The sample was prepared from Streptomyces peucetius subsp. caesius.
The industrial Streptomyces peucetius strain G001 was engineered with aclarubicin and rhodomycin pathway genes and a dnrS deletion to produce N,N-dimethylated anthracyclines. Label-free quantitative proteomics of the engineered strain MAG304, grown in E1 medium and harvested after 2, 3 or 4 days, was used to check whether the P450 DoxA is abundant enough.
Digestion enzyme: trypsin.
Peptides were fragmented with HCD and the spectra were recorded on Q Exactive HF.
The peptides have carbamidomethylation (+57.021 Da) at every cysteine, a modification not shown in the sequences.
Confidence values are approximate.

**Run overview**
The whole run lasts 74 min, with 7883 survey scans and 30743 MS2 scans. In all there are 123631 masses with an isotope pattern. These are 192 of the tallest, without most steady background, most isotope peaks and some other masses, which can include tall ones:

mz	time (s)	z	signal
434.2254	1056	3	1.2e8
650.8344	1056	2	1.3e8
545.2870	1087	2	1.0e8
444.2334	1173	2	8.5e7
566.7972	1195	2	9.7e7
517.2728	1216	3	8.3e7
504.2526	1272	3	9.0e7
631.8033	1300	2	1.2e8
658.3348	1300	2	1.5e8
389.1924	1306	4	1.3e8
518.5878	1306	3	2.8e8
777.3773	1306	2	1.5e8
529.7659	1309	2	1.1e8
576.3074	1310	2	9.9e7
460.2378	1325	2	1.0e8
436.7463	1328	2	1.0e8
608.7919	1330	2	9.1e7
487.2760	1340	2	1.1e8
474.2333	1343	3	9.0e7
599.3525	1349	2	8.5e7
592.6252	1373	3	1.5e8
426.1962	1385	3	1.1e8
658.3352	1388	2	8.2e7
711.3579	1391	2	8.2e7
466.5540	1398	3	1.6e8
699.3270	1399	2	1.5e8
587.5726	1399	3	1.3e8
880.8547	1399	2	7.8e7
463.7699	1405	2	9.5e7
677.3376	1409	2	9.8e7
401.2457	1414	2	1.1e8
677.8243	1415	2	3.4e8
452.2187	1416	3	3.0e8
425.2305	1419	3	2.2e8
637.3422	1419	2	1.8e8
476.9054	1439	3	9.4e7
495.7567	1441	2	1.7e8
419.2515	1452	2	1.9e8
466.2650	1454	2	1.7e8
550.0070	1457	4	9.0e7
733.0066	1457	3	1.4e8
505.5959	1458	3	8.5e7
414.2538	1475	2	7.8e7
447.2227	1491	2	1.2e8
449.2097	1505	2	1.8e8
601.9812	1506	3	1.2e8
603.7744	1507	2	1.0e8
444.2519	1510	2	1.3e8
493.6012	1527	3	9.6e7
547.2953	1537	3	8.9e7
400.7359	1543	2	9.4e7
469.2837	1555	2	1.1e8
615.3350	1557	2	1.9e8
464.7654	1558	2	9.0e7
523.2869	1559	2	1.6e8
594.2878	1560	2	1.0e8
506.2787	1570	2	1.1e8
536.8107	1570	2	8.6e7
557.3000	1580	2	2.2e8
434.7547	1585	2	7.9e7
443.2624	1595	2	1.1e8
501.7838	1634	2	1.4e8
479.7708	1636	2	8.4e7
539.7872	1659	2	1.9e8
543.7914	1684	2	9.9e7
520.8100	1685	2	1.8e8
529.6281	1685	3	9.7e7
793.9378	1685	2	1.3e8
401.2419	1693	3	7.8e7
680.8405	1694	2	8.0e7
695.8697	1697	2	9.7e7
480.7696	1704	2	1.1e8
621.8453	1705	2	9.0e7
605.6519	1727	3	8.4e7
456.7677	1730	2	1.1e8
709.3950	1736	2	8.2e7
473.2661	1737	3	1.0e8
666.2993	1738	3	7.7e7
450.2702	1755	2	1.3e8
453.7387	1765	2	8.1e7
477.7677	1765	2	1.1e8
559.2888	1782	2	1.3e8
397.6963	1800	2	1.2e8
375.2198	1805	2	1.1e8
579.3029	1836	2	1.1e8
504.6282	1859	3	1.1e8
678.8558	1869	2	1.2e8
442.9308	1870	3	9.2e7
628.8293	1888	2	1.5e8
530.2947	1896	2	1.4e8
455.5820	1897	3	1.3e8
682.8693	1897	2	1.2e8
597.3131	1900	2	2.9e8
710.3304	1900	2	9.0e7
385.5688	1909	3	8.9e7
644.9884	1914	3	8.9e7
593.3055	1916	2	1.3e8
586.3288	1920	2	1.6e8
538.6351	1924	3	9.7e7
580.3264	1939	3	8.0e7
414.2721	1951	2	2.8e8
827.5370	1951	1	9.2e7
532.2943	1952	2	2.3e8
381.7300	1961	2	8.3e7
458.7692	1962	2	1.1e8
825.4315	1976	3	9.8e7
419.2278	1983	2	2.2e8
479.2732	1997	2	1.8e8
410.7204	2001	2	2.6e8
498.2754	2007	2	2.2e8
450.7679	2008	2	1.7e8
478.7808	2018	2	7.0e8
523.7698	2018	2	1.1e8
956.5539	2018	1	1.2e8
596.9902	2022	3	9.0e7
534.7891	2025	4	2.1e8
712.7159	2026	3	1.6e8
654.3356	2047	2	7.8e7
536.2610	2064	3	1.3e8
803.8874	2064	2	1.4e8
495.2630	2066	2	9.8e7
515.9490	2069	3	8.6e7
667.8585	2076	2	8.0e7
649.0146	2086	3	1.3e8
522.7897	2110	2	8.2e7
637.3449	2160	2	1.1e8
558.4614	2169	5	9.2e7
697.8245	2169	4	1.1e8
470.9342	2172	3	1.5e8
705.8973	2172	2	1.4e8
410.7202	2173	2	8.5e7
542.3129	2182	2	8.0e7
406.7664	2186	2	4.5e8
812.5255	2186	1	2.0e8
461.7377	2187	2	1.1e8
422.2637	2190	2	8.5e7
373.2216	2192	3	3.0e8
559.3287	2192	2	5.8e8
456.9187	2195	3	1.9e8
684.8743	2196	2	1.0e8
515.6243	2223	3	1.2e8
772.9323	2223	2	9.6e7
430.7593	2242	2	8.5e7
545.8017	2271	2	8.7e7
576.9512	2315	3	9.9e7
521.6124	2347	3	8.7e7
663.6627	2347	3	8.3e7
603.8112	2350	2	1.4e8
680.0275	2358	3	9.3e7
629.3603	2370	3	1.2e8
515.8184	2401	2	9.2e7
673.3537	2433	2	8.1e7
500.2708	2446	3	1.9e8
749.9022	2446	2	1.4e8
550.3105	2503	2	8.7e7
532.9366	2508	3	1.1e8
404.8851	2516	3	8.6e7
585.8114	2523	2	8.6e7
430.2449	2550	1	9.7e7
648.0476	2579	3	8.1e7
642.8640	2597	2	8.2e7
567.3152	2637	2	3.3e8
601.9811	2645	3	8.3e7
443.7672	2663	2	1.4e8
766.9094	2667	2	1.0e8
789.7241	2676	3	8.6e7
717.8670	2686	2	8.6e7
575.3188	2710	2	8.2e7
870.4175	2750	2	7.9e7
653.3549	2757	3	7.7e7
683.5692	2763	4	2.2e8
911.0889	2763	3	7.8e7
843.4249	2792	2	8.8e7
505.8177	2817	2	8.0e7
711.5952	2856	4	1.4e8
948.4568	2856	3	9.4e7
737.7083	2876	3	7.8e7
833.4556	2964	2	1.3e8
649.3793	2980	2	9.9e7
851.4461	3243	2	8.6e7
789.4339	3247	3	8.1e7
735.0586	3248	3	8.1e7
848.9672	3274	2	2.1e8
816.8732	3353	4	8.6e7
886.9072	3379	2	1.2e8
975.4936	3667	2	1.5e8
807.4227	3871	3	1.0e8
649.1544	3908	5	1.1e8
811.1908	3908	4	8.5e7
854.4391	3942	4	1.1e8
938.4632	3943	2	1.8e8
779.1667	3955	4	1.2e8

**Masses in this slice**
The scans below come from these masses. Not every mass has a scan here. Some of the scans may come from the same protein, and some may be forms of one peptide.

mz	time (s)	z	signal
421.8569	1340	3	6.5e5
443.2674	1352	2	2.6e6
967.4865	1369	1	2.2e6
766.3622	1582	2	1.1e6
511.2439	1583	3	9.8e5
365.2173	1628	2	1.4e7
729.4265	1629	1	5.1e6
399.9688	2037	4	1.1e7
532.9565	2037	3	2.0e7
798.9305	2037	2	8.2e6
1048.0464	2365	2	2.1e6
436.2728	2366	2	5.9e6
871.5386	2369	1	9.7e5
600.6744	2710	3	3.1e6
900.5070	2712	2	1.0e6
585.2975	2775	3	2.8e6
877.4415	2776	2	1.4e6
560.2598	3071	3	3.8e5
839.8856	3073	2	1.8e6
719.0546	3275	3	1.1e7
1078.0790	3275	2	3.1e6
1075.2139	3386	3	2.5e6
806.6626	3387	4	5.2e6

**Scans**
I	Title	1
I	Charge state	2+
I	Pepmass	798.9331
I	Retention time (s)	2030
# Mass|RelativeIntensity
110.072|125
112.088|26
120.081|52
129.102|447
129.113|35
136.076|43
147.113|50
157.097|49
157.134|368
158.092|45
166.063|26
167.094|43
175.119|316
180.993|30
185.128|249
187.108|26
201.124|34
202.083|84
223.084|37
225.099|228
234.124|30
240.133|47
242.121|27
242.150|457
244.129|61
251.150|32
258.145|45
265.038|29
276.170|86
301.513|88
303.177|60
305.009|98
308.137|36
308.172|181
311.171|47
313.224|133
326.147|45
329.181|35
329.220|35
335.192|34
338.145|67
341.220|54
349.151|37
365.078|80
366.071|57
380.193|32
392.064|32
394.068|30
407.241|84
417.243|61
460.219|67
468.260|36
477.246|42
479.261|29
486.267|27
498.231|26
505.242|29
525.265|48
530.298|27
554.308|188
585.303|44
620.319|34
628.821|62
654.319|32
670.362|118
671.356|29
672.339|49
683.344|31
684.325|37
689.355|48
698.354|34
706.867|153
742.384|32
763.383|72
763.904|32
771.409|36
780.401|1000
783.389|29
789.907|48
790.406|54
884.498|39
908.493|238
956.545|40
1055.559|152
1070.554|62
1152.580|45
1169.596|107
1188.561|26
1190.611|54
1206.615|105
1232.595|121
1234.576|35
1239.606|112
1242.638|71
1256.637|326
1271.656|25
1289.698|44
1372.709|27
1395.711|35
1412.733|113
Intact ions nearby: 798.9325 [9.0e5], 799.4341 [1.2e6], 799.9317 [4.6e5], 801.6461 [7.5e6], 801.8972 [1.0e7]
Proposed peptides:
1. AIGVSNFKPEHLER (0.99)
Fragment matches: 110.072 -> imm(H), 112.088 -> imm(R-NH3), 120.081 -> imm(F), 129.102 -> int GV-CO, 129.113 -> imm(R), 157.097 -> int GV, 157.134 -> a2+, 158.092 -> y1-NH3+, 175.119 -> y1+, 185.128 -> b2+, 187.108 -> int VS, 202.083 -> int SN, 242.150 -> b3+, 244.129 -> int GVS, 251.150 -> int HL, 276.170 -> int FK, 313.224 -> a4+, 341.220 -> b4+, 349.151 -> int SNF, 380.193 -> int EHL, 417.243 -> y3+, 477.246 -> int SNFK, 525.265 -> b6-NH3+, 554.308 -> y4+, 585.303 -> y9++, 620.319 -> y10-NH3++, 628.821 -> y10++, 671.356 -> b7-H2O+, 672.339 -> b7-NH3+, 683.344 -> y5+, 689.355 -> b7+, 698.354 -> y12-NH3++, 706.867 -> y12++, 763.383 -> y6-NH3+, 780.401 -> y6+, 790.406 -> precursor-NH3++, 908.493 -> y7+, 1055.559 -> y8+, 1152.580 -> y9-NH3+, 1169.596 -> y9+, 1239.606 -> y10-NH3+, 1256.637 -> y10+, 1395.711 -> y12-NH3+, 1412.733 -> y12+

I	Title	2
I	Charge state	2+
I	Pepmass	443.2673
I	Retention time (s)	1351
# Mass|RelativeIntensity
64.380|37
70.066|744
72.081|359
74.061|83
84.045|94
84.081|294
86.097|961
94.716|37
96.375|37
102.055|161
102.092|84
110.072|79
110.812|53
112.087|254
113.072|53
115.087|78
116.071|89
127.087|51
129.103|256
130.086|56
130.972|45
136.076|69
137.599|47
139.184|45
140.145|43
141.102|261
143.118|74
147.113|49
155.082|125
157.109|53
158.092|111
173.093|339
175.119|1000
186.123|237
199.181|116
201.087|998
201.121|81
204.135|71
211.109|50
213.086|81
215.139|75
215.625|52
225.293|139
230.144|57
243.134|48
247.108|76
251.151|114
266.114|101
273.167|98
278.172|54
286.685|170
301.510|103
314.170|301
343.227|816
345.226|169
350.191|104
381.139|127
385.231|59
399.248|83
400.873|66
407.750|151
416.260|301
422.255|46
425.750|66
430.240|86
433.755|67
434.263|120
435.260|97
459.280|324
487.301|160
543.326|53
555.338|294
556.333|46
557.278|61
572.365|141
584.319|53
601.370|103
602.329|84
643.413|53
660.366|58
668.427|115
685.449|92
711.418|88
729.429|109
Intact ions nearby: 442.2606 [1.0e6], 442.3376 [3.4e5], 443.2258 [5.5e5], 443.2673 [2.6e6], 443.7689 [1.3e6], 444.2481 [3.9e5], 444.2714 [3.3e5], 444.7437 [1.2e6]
Proposed peptides:
1. AELLGARR (0.70)
2. other (0.30)
From: 5-formyltetrahydrofolate cyclo-ligase (OGH68_15005, A0ABY6I742), if the peptide is right
Fragment matches: 84.045 -> imm(E-H2O), 86.097 -> imm(L/I), 102.055 -> imm(E), 112.087 -> imm(R-NH3), 157.109 -> y1-H2O+, 158.092 -> y1-NH3+, 173.093 -> a2+, 175.119 -> y1+, 201.087 -> b2+, 215.139 -> int EL-CO, 230.144 -> y4++, 243.134 -> int EL, 278.172 -> y5-NH3++, 286.685 -> y5++, 314.170 -> b3+, 343.227 -> y6++, 385.231 -> y3-NH3+, 407.750 -> y7++, 434.263 -> precursor-H2O++, 459.280 -> y4+, 555.338 -> y5-NH3+, 572.365 -> y5+, 668.427 -> y6-NH3+, 685.449 -> y6+, 711.418 -> b7+

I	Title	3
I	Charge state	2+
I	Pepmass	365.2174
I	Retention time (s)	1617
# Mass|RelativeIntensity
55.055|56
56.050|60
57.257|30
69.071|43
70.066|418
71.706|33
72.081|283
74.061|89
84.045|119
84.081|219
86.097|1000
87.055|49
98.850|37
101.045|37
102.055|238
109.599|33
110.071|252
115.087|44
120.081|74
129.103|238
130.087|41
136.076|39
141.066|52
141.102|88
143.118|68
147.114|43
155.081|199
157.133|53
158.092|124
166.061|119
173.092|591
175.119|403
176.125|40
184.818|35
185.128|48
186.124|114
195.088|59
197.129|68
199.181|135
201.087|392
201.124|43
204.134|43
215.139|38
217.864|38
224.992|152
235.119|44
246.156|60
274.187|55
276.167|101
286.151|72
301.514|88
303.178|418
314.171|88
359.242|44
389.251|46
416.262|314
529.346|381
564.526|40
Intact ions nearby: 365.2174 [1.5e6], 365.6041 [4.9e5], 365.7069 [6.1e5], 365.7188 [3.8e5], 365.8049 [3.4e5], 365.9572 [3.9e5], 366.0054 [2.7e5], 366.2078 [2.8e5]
Proposed peptides:
1. AELLGAR (0.98)
From: 5-formyltetrahydrofolate cyclo-ligase (OGH68_15005, A0ABY6I742)
Fragment matches: 84.045 -> imm(E-H2O), 86.097 -> imm(L/I), 102.055 -> imm(E), 158.092 -> y1-NH3+, 173.092 -> a2+, 175.119 -> y1+, 201.087 -> b2+, 246.156 -> y2+, 286.151 -> y3-NH3+, 303.178 -> y3+, 314.171 -> b3+, 416.262 -> y4+, 529.346 -> y5+

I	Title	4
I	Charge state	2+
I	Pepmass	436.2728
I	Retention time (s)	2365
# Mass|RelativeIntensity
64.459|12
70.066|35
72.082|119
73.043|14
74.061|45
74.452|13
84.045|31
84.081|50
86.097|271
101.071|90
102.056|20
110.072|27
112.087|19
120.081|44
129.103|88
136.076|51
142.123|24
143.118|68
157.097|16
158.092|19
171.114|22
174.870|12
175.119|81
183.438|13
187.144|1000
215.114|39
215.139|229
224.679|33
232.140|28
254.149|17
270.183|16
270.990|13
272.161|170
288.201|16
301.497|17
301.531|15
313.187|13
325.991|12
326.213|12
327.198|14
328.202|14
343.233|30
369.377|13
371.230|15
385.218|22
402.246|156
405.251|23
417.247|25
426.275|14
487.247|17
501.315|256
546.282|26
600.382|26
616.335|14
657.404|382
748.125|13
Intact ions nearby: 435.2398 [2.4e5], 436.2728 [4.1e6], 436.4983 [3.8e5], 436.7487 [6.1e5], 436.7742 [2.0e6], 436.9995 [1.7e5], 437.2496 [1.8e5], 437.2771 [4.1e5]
Proposed peptides:
1. TLGVVGLGR (0.99)
Fragment matches: 72.082 -> imm(V), 74.061 -> a1+, 86.097 -> imm(L/I), 112.087 -> imm(R-NH3), 129.103 -> int GV-CO, 143.118 -> int LG-CO, 157.097 -> int GV, 158.092 -> y1-NH3+, 171.114 -> int LG, 175.119 -> y1+, 187.144 -> a2+, 215.114 -> y2-NH3+, 215.139 -> b2+, 232.140 -> y2+, 254.149 -> b3-H2O+, 270.183 -> int LGV, 272.161 -> b3+, 313.187 -> int GVVG, 328.202 -> y3-NH3+, 343.233 -> a4+, 371.230 -> b4+, 385.218 -> y4-NH3+, 402.246 -> y4+, 501.315 -> y5+, 600.382 -> y6+, 657.404 -> y7+

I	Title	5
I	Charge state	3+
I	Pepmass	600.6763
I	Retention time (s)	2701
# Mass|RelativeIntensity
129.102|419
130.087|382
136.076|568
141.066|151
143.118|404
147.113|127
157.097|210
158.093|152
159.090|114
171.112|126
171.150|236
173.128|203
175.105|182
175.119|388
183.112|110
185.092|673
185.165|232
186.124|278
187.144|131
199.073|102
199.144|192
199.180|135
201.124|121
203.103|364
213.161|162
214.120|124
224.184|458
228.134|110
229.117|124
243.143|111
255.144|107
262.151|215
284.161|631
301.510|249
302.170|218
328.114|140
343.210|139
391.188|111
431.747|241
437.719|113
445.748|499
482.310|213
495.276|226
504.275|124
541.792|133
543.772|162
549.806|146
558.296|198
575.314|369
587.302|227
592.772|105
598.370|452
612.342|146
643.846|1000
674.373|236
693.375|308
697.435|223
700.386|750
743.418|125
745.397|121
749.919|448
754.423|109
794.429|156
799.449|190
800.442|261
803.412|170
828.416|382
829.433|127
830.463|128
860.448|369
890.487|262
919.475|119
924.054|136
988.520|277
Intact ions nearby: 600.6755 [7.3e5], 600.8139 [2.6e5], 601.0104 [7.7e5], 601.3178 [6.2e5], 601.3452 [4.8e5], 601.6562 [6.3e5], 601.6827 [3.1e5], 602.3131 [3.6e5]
Proposed peptides:
1. TTVVLSTPYEARPPRI (0.90)
From: Lrp/AsnC family transcriptional regulator (OGH68_05835, A0ABY6I221)
Fragment matches: 136.076 -> imm(Y), 175.105 -> a2+, 185.092 -> b2-H2O+, 203.103 -> b2+, 284.161 -> b3-H2O+, 302.170 -> b3+, 482.310 -> y4+, 549.806 -> y9++, 643.846 -> y11++, 700.386 -> y12++, 749.919 -> y13++, 799.449 -> b8+
Probably mixed in: ARLEAASELGEVALESR/3 at m/z 600.99, with 175.119 -> y1+, 262.151 -> y2+, 504.275 -> y4+, 575.314 -> y5+, 612.342 -> b6+, 828.416 -> b8+, 860.448 -> y8+

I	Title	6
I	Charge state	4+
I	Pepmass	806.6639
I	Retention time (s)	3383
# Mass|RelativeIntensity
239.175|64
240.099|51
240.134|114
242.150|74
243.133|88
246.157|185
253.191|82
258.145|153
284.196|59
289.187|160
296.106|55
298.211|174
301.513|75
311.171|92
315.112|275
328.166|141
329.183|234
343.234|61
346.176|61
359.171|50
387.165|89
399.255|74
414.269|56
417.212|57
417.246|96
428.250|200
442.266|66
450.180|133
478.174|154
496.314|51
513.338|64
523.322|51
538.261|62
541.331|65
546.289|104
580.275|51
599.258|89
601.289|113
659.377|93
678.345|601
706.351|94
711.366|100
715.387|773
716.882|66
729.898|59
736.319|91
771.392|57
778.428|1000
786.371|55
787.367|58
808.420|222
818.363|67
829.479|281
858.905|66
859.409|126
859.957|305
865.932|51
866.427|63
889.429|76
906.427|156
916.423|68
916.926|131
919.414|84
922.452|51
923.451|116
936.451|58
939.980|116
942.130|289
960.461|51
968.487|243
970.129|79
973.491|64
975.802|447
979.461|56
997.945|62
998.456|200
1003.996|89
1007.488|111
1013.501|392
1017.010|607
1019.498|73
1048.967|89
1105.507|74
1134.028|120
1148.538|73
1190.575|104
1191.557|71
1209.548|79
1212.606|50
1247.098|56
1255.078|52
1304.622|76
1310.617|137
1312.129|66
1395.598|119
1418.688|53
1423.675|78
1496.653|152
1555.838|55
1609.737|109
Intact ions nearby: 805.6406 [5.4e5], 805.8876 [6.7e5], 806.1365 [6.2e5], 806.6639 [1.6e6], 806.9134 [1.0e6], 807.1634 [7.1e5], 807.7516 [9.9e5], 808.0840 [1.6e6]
Proposed peptides:
1. ALLTGTTEGRTDYLDADLRDTDGILEQAAK with an M+1 precursor (0.90)
Fragment matches: 284.196 -> int GIL, 289.187 -> y3+, 298.211 -> b3+, 399.255 -> b4+, 417.246 -> y4+, 546.289 -> y5+, 659.377 -> y6+, 715.387 -> y13++, 808.420 -> y15++, 829.479 -> y8+, 865.932 -> y16++, 866.427 -> y16++ M+1, 889.429 -> y24+++, 942.130 -> y26+++, 975.802 -> y27+++, 1003.996 -> y18++, 1013.501 -> y28+++

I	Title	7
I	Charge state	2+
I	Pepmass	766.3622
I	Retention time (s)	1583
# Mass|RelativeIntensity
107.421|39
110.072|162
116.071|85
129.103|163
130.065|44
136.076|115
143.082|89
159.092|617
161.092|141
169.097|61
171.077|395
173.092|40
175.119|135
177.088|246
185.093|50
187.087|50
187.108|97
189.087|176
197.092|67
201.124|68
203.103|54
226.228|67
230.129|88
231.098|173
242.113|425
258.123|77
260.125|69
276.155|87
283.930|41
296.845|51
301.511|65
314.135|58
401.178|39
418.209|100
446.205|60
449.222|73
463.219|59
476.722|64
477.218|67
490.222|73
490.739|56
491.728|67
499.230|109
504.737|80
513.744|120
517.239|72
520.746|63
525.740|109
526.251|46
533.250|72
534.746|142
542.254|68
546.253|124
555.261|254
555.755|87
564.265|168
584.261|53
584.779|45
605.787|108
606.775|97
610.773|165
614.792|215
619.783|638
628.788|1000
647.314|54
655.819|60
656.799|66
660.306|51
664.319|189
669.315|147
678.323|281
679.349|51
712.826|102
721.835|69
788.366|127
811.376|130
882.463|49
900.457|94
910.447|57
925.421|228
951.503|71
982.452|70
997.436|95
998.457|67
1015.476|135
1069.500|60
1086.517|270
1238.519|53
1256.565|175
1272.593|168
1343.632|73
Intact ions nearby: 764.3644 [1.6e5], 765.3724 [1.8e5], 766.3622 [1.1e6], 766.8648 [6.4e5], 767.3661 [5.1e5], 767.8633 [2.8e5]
Proposed peptides:
1. STAWADRHTTEVSA (0.99)
Fragment matches: 110.072 -> imm(H), 159.092 -> imm(W), 161.092 -> a2+, 169.097 -> int VS-H2O, 171.077 -> b2-H2O+, 173.092 -> int TA, 177.088 -> y2+, 185.093 -> int TT-H2O, 187.108 -> int VS, 189.087 -> b2+, 203.103 -> int TT, 230.129 -> int AW-CO, 231.098 -> int TE, 242.113 -> b3-H2O+, 258.123 -> int AW, 260.125 -> b3+, 276.155 -> y3+, 418.209 -> a4+, 446.205 -> b4+, 463.219 -> b8++, 499.230 -> b5-H2O+, 504.737 -> b9-H2O++, 513.744 -> b9++, 517.239 -> b5+, 555.261 -> b10-H2O++, 555.755 -> b10-NH3++, 564.265 -> b10++, 619.783 -> b11-H2O++, 628.788 -> b11++, 669.315 -> b12-H2O++, 678.323 -> b12++, 712.826 -> b13-H2O++, 721.835 -> b13++, 788.366 -> b7+, 900.457 -> y8+, 925.421 -> b8+, 998.457 -> y9-NH3+, 1015.476 -> y9+, 1069.500 -> y10-NH3+, 1086.517 -> y10+, 1256.565 -> b11+, 1272.593 -> y11+, 1343.632 -> y12+

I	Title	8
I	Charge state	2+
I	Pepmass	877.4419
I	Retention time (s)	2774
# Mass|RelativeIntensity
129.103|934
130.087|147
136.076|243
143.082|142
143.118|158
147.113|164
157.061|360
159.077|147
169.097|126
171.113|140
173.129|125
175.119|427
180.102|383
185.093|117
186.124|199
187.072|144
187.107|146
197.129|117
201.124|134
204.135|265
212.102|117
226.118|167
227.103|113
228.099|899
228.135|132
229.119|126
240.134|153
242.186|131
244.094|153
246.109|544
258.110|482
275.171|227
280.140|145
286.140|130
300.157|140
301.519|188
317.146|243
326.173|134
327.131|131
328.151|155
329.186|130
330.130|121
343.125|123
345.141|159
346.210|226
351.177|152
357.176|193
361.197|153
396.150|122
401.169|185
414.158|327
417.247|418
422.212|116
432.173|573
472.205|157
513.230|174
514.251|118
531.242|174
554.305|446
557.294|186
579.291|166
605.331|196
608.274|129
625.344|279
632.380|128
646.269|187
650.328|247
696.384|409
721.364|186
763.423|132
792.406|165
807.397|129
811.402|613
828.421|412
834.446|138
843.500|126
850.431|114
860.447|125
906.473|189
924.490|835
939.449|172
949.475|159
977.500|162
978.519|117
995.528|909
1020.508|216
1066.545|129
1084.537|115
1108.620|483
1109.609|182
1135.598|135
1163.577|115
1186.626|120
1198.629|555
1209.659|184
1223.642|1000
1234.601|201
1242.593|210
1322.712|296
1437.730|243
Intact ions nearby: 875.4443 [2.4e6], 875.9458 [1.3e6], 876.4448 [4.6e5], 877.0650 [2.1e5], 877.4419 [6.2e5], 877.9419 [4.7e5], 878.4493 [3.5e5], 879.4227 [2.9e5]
Proposed peptides:
1. SSAADVDLALDAAHAAAGK (0.99)
Fragment matches: 129.103 -> y1-H2O+, 130.087 -> y1-NH3+, 143.082 -> int AA, 147.113 -> y1+, 157.061 -> b2-H2O+, 159.077 -> int SA, 186.124 -> y2-H2O+, 187.072 -> int AD, 187.107 -> y2-NH3+, 201.124 -> int DL-CO, 204.135 -> y2+, 228.099 -> b3-H2O+, 229.119 -> int DL, 246.109 -> b3+, 258.110 -> int AAD, 275.171 -> y3+, 280.140 -> int AAH, 286.140 -> int ADV, 300.157 -> int DLA, 317.146 -> b4+, 329.186 -> y4-NH3+, 330.130 -> int DVD, 345.141 -> int SAAD, 346.210 -> y4+, 351.177 -> int AAHA, 357.176 -> int AADV, 401.169 -> int ADVD, 414.158 -> b5-H2O+, 417.247 -> y5+, 432.173 -> b5+, 513.230 -> b6-H2O+, 531.242 -> b6+, 554.305 -> y6+, 625.344 -> y7+, 646.269 -> b7+, 696.384 -> y8+, 811.402 -> y9+, 906.473 -> y10-H2O+, 924.490 -> y10+, 995.528 -> y11+, 1108.620 -> y12+, 1223.642 -> y13+, 1322.712 -> y14+, 1437.730 -> y15+

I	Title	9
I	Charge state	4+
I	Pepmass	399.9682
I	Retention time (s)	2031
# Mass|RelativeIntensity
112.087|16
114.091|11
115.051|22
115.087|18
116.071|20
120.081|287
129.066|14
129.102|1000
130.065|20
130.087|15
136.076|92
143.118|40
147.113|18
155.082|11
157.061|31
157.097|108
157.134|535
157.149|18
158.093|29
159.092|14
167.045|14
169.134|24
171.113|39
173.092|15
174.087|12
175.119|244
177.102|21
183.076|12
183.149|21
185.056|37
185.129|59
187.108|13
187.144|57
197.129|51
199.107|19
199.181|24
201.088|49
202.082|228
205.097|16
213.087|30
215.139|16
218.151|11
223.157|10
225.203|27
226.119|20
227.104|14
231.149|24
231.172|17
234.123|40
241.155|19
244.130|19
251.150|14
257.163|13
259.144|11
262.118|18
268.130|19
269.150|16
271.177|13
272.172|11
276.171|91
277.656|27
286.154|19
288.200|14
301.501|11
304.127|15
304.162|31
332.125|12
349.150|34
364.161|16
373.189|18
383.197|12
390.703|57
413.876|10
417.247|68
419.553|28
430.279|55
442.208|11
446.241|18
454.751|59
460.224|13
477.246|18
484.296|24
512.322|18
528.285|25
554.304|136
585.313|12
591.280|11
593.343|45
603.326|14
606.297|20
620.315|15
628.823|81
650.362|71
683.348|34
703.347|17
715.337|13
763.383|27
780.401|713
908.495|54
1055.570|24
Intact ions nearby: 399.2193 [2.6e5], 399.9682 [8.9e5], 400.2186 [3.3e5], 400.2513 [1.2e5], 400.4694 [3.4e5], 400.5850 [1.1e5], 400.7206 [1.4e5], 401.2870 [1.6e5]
Same neutral mass as scan 1, in a different charge state and at about the same time. Recurring here: scan 1's y3+, y4+, y5+, y6+, y7+, y8+, y9++ and y10++.
Proposed peptides:
1. AIGVSNFKPEHLER (0.99)
Fragment matches: 112.087 -> imm(R-NH3), 120.081 -> imm(F), 129.102 -> int GV-CO, 143.118 -> int IG-CO, 157.097 -> int GV, 157.134 -> a2+, 158.093 -> y1-NH3+, 171.113 -> int IG, 174.087 -> int SN-CO, 175.119 -> y1+, 185.129 -> b2+, 187.108 -> int VS, 199.107 -> int PE-CO, 202.082 -> int SN, 223.157 -> int HL-CO, 226.119 -> int GVS-H2O, 227.104 -> int PE, 234.123 -> int NF-CO, 244.130 -> int GVS, 251.150 -> int HL, 262.118 -> int NF, 276.171 -> int FK, 277.656 -> y4++, 286.154 -> y2-H2O+, 304.162 -> y2+, 349.150 -> int SNF, 364.161 -> int PEH, 390.703 -> y6++, 417.247 -> y3+, 419.553 -> y10+++, 446.241 -> y7-NH3++, 454.751 -> y7++, 477.246 -> int SNFK, 528.285 -> y8++, 554.304 -> y4+, 585.313 -> y9++, 620.315 -> y10-NH3++, 628.823 -> y10++, 683.348 -> y5+, 780.401 -> y6+, 908.495 -> y7+, 1055.570 -> y8+

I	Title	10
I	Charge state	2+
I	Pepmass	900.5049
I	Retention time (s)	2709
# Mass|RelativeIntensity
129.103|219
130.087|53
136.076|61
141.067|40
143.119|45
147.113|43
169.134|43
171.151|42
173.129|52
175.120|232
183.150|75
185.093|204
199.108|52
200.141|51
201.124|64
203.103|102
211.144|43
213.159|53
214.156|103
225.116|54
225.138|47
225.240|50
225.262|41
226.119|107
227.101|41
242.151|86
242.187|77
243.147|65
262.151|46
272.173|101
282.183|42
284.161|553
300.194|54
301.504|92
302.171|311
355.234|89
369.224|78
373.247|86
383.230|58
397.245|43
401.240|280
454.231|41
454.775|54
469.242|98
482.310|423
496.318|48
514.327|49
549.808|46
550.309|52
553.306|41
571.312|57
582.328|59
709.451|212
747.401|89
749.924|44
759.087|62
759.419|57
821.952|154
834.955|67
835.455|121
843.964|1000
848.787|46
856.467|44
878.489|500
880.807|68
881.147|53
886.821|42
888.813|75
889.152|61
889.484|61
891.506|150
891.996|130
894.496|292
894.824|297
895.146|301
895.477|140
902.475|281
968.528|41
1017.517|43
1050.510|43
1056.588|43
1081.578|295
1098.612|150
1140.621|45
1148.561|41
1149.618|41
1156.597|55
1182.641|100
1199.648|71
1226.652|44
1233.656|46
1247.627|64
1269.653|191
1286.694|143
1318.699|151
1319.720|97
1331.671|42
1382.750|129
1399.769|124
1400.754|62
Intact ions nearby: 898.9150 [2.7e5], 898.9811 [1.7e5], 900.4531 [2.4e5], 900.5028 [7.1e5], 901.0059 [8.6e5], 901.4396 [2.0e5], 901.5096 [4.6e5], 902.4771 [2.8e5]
Same neutral mass as scan 5, at another charge and at about the same time. Recurring here: that scan's b2+, b3+, y4+, y9++ and y13++.
Proposed peptides:
1. TTVVLSTPYEARPPRI (0.99)
From: Lrp/AsnC family transcriptional regulator (OGH68_05835, A0ABY6I221)
Fragment matches: 136.076 -> imm(Y), 185.093 -> b2-H2O+, 203.103 -> b2+, 282.183 -> int TVV-H2O, 284.161 -> b3-H2O+, 300.194 -> int TVV, 302.171 -> b3+, 373.247 -> a4+, 383.230 -> b4-H2O+, 401.240 -> b4+, 482.310 -> y4+, 496.318 -> b5-H2O+, 514.327 -> b5+, 549.808 -> y9++, 550.309 -> y9++ M+1, 709.451 -> y6+, 749.924 -> y13++, 834.955 -> b15++, 835.455 -> b15++ M+1, 891.506 -> precursor-H2O++, 891.996 -> precursor-NH3++, 1081.578 -> y9-NH3+, 1098.612 -> y9+, 1182.641 -> y10-NH3+, 1199.648 -> y10+, 1269.653 -> y11-NH3+, 1286.694 -> y11+, 1318.699 -> b12+, 1382.750 -> y12-NH3+, 1399.769 -> y12+

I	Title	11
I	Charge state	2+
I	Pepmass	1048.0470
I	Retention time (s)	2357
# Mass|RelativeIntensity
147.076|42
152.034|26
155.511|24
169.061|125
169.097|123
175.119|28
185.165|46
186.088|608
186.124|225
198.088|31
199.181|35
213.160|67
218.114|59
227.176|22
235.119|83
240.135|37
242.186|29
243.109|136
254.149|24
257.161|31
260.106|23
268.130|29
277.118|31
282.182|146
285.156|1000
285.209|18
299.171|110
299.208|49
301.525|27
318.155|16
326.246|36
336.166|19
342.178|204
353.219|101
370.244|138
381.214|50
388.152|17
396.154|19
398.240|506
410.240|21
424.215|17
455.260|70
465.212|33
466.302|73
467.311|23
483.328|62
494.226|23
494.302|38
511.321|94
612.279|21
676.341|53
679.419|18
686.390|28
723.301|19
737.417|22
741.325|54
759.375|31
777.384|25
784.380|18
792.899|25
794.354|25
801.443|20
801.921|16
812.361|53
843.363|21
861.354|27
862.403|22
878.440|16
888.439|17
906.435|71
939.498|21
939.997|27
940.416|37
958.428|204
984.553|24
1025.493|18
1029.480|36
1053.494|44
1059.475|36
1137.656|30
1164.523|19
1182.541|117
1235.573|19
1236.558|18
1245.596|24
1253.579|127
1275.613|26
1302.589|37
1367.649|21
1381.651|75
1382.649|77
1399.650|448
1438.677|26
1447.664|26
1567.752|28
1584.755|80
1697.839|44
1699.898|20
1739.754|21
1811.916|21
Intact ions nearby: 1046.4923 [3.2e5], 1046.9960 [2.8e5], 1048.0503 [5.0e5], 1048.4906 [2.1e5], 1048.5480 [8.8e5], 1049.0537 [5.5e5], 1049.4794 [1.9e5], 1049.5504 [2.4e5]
Proposed peptides: not identified

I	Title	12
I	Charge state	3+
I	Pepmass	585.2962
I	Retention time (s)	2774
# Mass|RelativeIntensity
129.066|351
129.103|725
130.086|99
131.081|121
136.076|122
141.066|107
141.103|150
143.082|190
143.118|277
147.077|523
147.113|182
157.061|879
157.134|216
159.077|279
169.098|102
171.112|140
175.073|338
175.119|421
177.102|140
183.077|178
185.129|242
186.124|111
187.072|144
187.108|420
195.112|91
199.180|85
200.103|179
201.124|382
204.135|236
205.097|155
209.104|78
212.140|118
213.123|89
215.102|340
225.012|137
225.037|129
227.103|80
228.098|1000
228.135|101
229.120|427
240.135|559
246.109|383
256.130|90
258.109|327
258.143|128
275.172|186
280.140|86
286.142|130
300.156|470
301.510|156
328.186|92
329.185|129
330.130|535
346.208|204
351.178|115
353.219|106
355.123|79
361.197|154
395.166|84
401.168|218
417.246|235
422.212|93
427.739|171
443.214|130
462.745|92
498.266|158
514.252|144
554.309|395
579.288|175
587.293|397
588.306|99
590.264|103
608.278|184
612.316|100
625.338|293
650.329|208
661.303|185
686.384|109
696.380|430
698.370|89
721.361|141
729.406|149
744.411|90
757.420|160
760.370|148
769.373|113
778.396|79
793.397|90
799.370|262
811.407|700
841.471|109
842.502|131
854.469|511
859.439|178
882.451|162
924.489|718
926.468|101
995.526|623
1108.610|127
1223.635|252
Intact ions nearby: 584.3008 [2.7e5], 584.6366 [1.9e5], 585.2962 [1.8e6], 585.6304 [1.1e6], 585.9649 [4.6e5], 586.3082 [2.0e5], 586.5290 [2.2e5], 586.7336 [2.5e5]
Same neutral mass as scan 8, at another charge and at about the same time. Shared peaks include scan 8's y6+, y7+, y8+, y9+, y10+, y11+, y12+ and y13+.
Proposed peptides:
1. SSAADVDLALDAAHAAAGK (0.99)
Fragment matches: 129.103 -> y1-H2O+, 130.086 -> y1-NH3+, 147.077 -> a2+, 147.113 -> y1+, 157.061 -> b2-H2O+, 175.073 -> b2+, 186.124 -> y2-H2O+, 187.108 -> y2-NH3+, 200.103 -> int AAG, 204.135 -> y2+, 228.098 -> b3-H2O+, 246.109 -> b3+, 258.109 -> int AAD, 258.143 -> y3-NH3+, 275.172 -> y3+, 280.140 -> int AAH, 286.142 -> int ADV, 300.156 -> int DLA, 328.186 -> int VDL, 329.185 -> y4-NH3+, 330.130 -> int DVD, 346.208 -> y4+, 351.178 -> int AAHA, 395.166 -> int DAAH, 401.168 -> int ADVD, 417.246 -> y5+, 443.214 -> int DVDL, 462.745 -> y10++, 498.266 -> y11++, 554.309 -> y6+, 579.288 -> precursor-H2O+++, 612.316 -> y13++, 625.338 -> y7+, 696.380 -> y8+, 793.397 -> y9-H2O+, 811.407 -> y9+, 924.489 -> y10+, 995.526 -> y11+, 1108.610 -> y12+, 1223.635 -> y13+

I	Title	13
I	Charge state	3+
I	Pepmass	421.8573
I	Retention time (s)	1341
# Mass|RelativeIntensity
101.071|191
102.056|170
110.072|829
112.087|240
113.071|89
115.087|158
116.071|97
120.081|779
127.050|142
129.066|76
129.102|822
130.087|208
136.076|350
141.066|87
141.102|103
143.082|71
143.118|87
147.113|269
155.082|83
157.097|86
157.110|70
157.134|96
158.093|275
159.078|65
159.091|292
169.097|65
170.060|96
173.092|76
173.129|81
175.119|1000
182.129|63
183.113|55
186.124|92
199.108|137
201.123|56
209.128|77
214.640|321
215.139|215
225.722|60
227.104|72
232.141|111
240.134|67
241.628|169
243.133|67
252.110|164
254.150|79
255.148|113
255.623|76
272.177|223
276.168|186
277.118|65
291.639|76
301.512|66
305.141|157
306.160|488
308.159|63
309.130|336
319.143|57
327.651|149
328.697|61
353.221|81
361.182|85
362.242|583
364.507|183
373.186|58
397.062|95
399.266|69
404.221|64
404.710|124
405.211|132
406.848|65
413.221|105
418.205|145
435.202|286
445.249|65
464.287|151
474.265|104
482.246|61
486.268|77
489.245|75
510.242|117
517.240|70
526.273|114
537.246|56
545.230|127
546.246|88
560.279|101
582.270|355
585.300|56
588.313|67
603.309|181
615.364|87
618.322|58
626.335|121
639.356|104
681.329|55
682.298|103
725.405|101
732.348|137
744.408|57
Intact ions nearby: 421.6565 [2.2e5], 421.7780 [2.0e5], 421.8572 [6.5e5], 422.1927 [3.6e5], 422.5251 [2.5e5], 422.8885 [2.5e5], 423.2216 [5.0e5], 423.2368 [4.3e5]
Proposed peptides: no reliable match

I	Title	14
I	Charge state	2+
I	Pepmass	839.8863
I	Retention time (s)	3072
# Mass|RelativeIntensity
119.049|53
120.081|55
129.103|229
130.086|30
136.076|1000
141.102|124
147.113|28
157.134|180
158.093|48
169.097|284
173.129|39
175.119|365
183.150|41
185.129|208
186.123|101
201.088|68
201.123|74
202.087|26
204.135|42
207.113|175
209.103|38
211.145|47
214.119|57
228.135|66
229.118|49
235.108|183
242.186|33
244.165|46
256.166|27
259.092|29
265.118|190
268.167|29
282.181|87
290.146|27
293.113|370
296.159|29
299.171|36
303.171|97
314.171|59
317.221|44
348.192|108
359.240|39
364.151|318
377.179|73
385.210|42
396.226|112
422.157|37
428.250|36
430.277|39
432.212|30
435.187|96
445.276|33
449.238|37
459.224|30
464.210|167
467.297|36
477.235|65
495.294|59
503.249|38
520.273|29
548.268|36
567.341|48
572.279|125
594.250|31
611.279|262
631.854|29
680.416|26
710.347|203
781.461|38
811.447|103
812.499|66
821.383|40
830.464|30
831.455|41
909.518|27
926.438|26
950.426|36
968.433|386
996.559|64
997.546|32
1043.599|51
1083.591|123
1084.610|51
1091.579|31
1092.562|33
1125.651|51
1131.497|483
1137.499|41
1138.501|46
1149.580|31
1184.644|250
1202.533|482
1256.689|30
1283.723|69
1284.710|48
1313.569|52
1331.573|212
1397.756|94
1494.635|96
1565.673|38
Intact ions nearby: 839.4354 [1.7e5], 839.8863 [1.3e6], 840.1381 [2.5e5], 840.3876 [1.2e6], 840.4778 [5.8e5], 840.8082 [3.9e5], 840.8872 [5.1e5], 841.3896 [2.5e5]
Proposed peptides:
1. LAYEAYEEVFSSDR (0.99)
Fragment matches: 120.081 -> imm(F), 136.076 -> imm(Y), 157.134 -> a2+, 158.093 -> y1-NH3+, 175.119 -> y1+, 185.129 -> b2+, 201.088 -> int EA, 201.123 -> int EV-CO, 207.113 -> int AY-CO, 229.118 -> int EV, 235.108 -> int AY, 259.092 -> int EE, 265.118 -> int YE-CO, 290.146 -> y2+, 293.113 -> int YE, 348.192 -> b3+, 364.151 -> int AYE, 377.179 -> y3+, 422.157 -> int YEE, 435.187 -> int AYEA, 449.238 -> a4+, 459.224 -> b4-H2O+, 464.210 -> y4+, 477.235 -> b4+, 520.273 -> a5+, 548.268 -> b5+, 594.250 -> y5-NH3+, 611.279 -> y5+, 710.347 -> y6+, 821.383 -> y7-H2O+, 950.426 -> y8-H2O+, 968.433 -> y8+, 1131.497 -> y9+, 1202.533 -> y10+, 1313.569 -> y11-H2O+, 1331.573 -> y11+, 1494.635 -> y12+, 1565.673 -> y13+

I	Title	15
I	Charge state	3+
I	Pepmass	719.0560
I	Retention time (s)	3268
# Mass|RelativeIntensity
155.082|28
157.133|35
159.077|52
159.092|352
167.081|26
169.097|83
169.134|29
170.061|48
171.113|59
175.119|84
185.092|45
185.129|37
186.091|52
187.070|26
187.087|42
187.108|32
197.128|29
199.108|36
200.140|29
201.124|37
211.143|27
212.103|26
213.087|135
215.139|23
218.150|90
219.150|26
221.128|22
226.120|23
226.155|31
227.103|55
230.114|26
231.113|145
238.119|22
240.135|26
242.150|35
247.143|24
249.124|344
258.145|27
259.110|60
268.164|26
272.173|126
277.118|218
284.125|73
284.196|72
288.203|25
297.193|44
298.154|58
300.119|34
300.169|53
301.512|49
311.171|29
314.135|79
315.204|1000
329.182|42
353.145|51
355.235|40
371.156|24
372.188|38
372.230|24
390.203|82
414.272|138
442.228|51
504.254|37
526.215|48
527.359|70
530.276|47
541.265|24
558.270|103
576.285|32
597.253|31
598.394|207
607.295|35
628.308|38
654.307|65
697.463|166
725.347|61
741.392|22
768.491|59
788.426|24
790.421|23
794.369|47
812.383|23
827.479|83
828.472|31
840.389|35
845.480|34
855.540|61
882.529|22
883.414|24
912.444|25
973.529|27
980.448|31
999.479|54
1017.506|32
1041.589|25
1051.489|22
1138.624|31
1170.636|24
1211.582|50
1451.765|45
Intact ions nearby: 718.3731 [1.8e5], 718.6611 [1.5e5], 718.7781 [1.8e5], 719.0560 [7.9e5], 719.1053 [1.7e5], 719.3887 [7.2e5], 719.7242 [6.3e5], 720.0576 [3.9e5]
Proposed peptides:
1. EFLWKPESPDASAVALVPAK (0.99)
Fragment matches: 157.133 -> int AL-CO, 159.077 -> int AS, 159.092 -> imm(W), 167.081 -> int SP-H2O, 169.097 -> int PA, 169.134 -> int VP-CO, 171.113 -> int AV, 185.092 -> int SP, 185.129 -> int AL, 187.070 -> int DA, 197.128 -> int VP, 199.108 -> int PE-CO, 200.140 -> y2-H2O+, 201.124 -> y2-NH3+, 212.103 -> int ASA-H2O, 213.087 -> int PD, 218.150 -> y2+, 226.155 -> int KP, 227.103 -> int PE, 230.114 -> int ASA, 240.135 -> int SAV-H2O, 242.150 -> int AVA, 249.124 -> a2+, 258.145 -> int SAV, 259.110 -> b2-H2O+, 268.164 -> int VPA, 277.118 -> b2+, 284.125 -> int PDA, 284.196 -> int VAL, 297.193 -> y3-H2O+, 300.119 -> int SPD, 300.169 -> int LW, 314.135 -> int PES, 315.204 -> y3+, 329.182 -> int ASAV, 355.235 -> int AVAL, 371.156 -> int SPDA, 372.188 -> b3-H2O+, 390.203 -> b3+, 414.272 -> y4+, 442.228 -> int KPES, 526.215 -> int PESPD, 527.359 -> y5+, 541.265 -> int PDASAV, 558.270 -> b4-H2O+, 576.285 -> b4+, 597.253 -> int PESPDA, 598.394 -> y6+, 697.463 -> y7+, 768.491 -> y8+, 855.540 -> y9+, 1017.506 -> b8+, 1041.589 -> y11+, 1211.582 -> b10-H2O+, 1451.765 -> y15+

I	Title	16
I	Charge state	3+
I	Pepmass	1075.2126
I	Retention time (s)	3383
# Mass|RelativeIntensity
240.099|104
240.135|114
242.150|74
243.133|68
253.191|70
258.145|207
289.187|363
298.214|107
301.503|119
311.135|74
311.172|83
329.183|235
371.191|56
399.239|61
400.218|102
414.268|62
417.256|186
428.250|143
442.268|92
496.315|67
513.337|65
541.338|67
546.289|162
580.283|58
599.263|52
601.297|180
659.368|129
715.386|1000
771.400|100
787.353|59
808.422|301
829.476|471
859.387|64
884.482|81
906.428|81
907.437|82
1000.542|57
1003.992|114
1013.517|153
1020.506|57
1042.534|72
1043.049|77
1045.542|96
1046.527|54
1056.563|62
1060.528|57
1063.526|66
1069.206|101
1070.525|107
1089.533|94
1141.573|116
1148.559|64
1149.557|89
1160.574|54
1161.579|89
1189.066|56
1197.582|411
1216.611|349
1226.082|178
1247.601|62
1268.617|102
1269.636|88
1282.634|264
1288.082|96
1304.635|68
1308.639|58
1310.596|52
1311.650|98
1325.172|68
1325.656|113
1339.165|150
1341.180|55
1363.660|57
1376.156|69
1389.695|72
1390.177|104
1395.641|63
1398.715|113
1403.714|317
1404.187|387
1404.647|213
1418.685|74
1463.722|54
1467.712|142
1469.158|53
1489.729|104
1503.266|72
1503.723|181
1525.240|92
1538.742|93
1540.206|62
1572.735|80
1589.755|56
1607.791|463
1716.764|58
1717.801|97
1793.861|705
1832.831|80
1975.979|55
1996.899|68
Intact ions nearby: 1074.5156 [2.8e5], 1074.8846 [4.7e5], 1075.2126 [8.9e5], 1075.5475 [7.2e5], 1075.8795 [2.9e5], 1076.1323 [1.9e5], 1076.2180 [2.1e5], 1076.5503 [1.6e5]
Proposed peptides:
1. ALLTGTTEGRTDYLDADLRDTDGILEQAAK with an M+1 precursor (0.99)
Fragment matches: 243.133 -> int LE, 289.187 -> y3+, 298.214 -> b3+, 371.191 -> int LEQ, 400.218 -> y4-NH3+, 546.289 -> y5+, 659.368 -> y6+, 715.386 -> y13++, 808.422 -> y15++, 829.476 -> y8+, 1000.542 -> b10+, 1003.992 -> y18++, 1045.542 -> y10+, 1069.206 -> precursor-NH3+++, 1089.533 -> b20++, 1160.574 -> y11+, 1161.579 -> y11+ M+1, 1189.066 -> b22-NH3++, 1197.582 -> b22++, 1216.611 -> b12+, 1226.082 -> b23++, 1282.634 -> b24++, 1339.165 -> b25++, 1403.714 -> b26++, 1404.187 -> y26-NH3++, 1467.712 -> b27++, 1503.266 -> b28++, 1538.742 -> b29++, 1589.755 -> b15-H2O+, 1607.791 -> b15+, 1793.861 -> b17+

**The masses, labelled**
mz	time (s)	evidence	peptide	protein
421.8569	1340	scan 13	unknown	-
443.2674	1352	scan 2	AELLGARR (uncertain)	5-formyltetrahydrofolate cyclo-ligase (A0ABY6I742), if the peptide is right
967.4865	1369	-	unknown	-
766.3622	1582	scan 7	STAWADRHTTEVSA	-
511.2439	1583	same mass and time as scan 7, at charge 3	STAWADRHTTEVSA	-
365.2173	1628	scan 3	AELLGAR	5-formyltetrahydrofolate cyclo-ligase (A0ABY6I742)
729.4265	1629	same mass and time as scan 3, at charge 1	AELLGAR	5-formyltetrahydrofolate cyclo-ligase (A0ABY6I742)
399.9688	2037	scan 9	AIGVSNFKPEHLER	-
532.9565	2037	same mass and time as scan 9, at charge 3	AIGVSNFKPEHLER	-
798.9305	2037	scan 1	AIGVSNFKPEHLER	-
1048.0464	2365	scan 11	unknown	-
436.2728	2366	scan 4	TLGVVGLGR	-
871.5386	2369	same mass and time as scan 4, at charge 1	TLGVVGLGR	-
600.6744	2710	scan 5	TTVVLSTPYEARPPRI	Lrp/AsnC family transcriptional regulator (A0ABY6I221)
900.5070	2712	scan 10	TTVVLSTPYEARPPRI	Lrp/AsnC family transcriptional regulator (A0ABY6I221)
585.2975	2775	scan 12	SSAADVDLALDAAHAAAGK	-
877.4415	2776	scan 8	SSAADVDLALDAAHAAAGK	-
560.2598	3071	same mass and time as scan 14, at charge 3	LAYEAYEEVFSSDR	-
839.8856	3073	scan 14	LAYEAYEEVFSSDR	-
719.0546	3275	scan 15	EFLWKPESPDASAVALVPAK	-
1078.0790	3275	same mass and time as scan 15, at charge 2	EFLWKPESPDASAVALVPAK	-
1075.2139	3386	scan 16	ALLTGTTEGRTDYLDADLRDTDGILEQAAK with an M+1 precursor	-
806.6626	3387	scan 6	ALLTGTTEGRTDYLDADLRDTDGILEQAAK with an M+1 precursor	-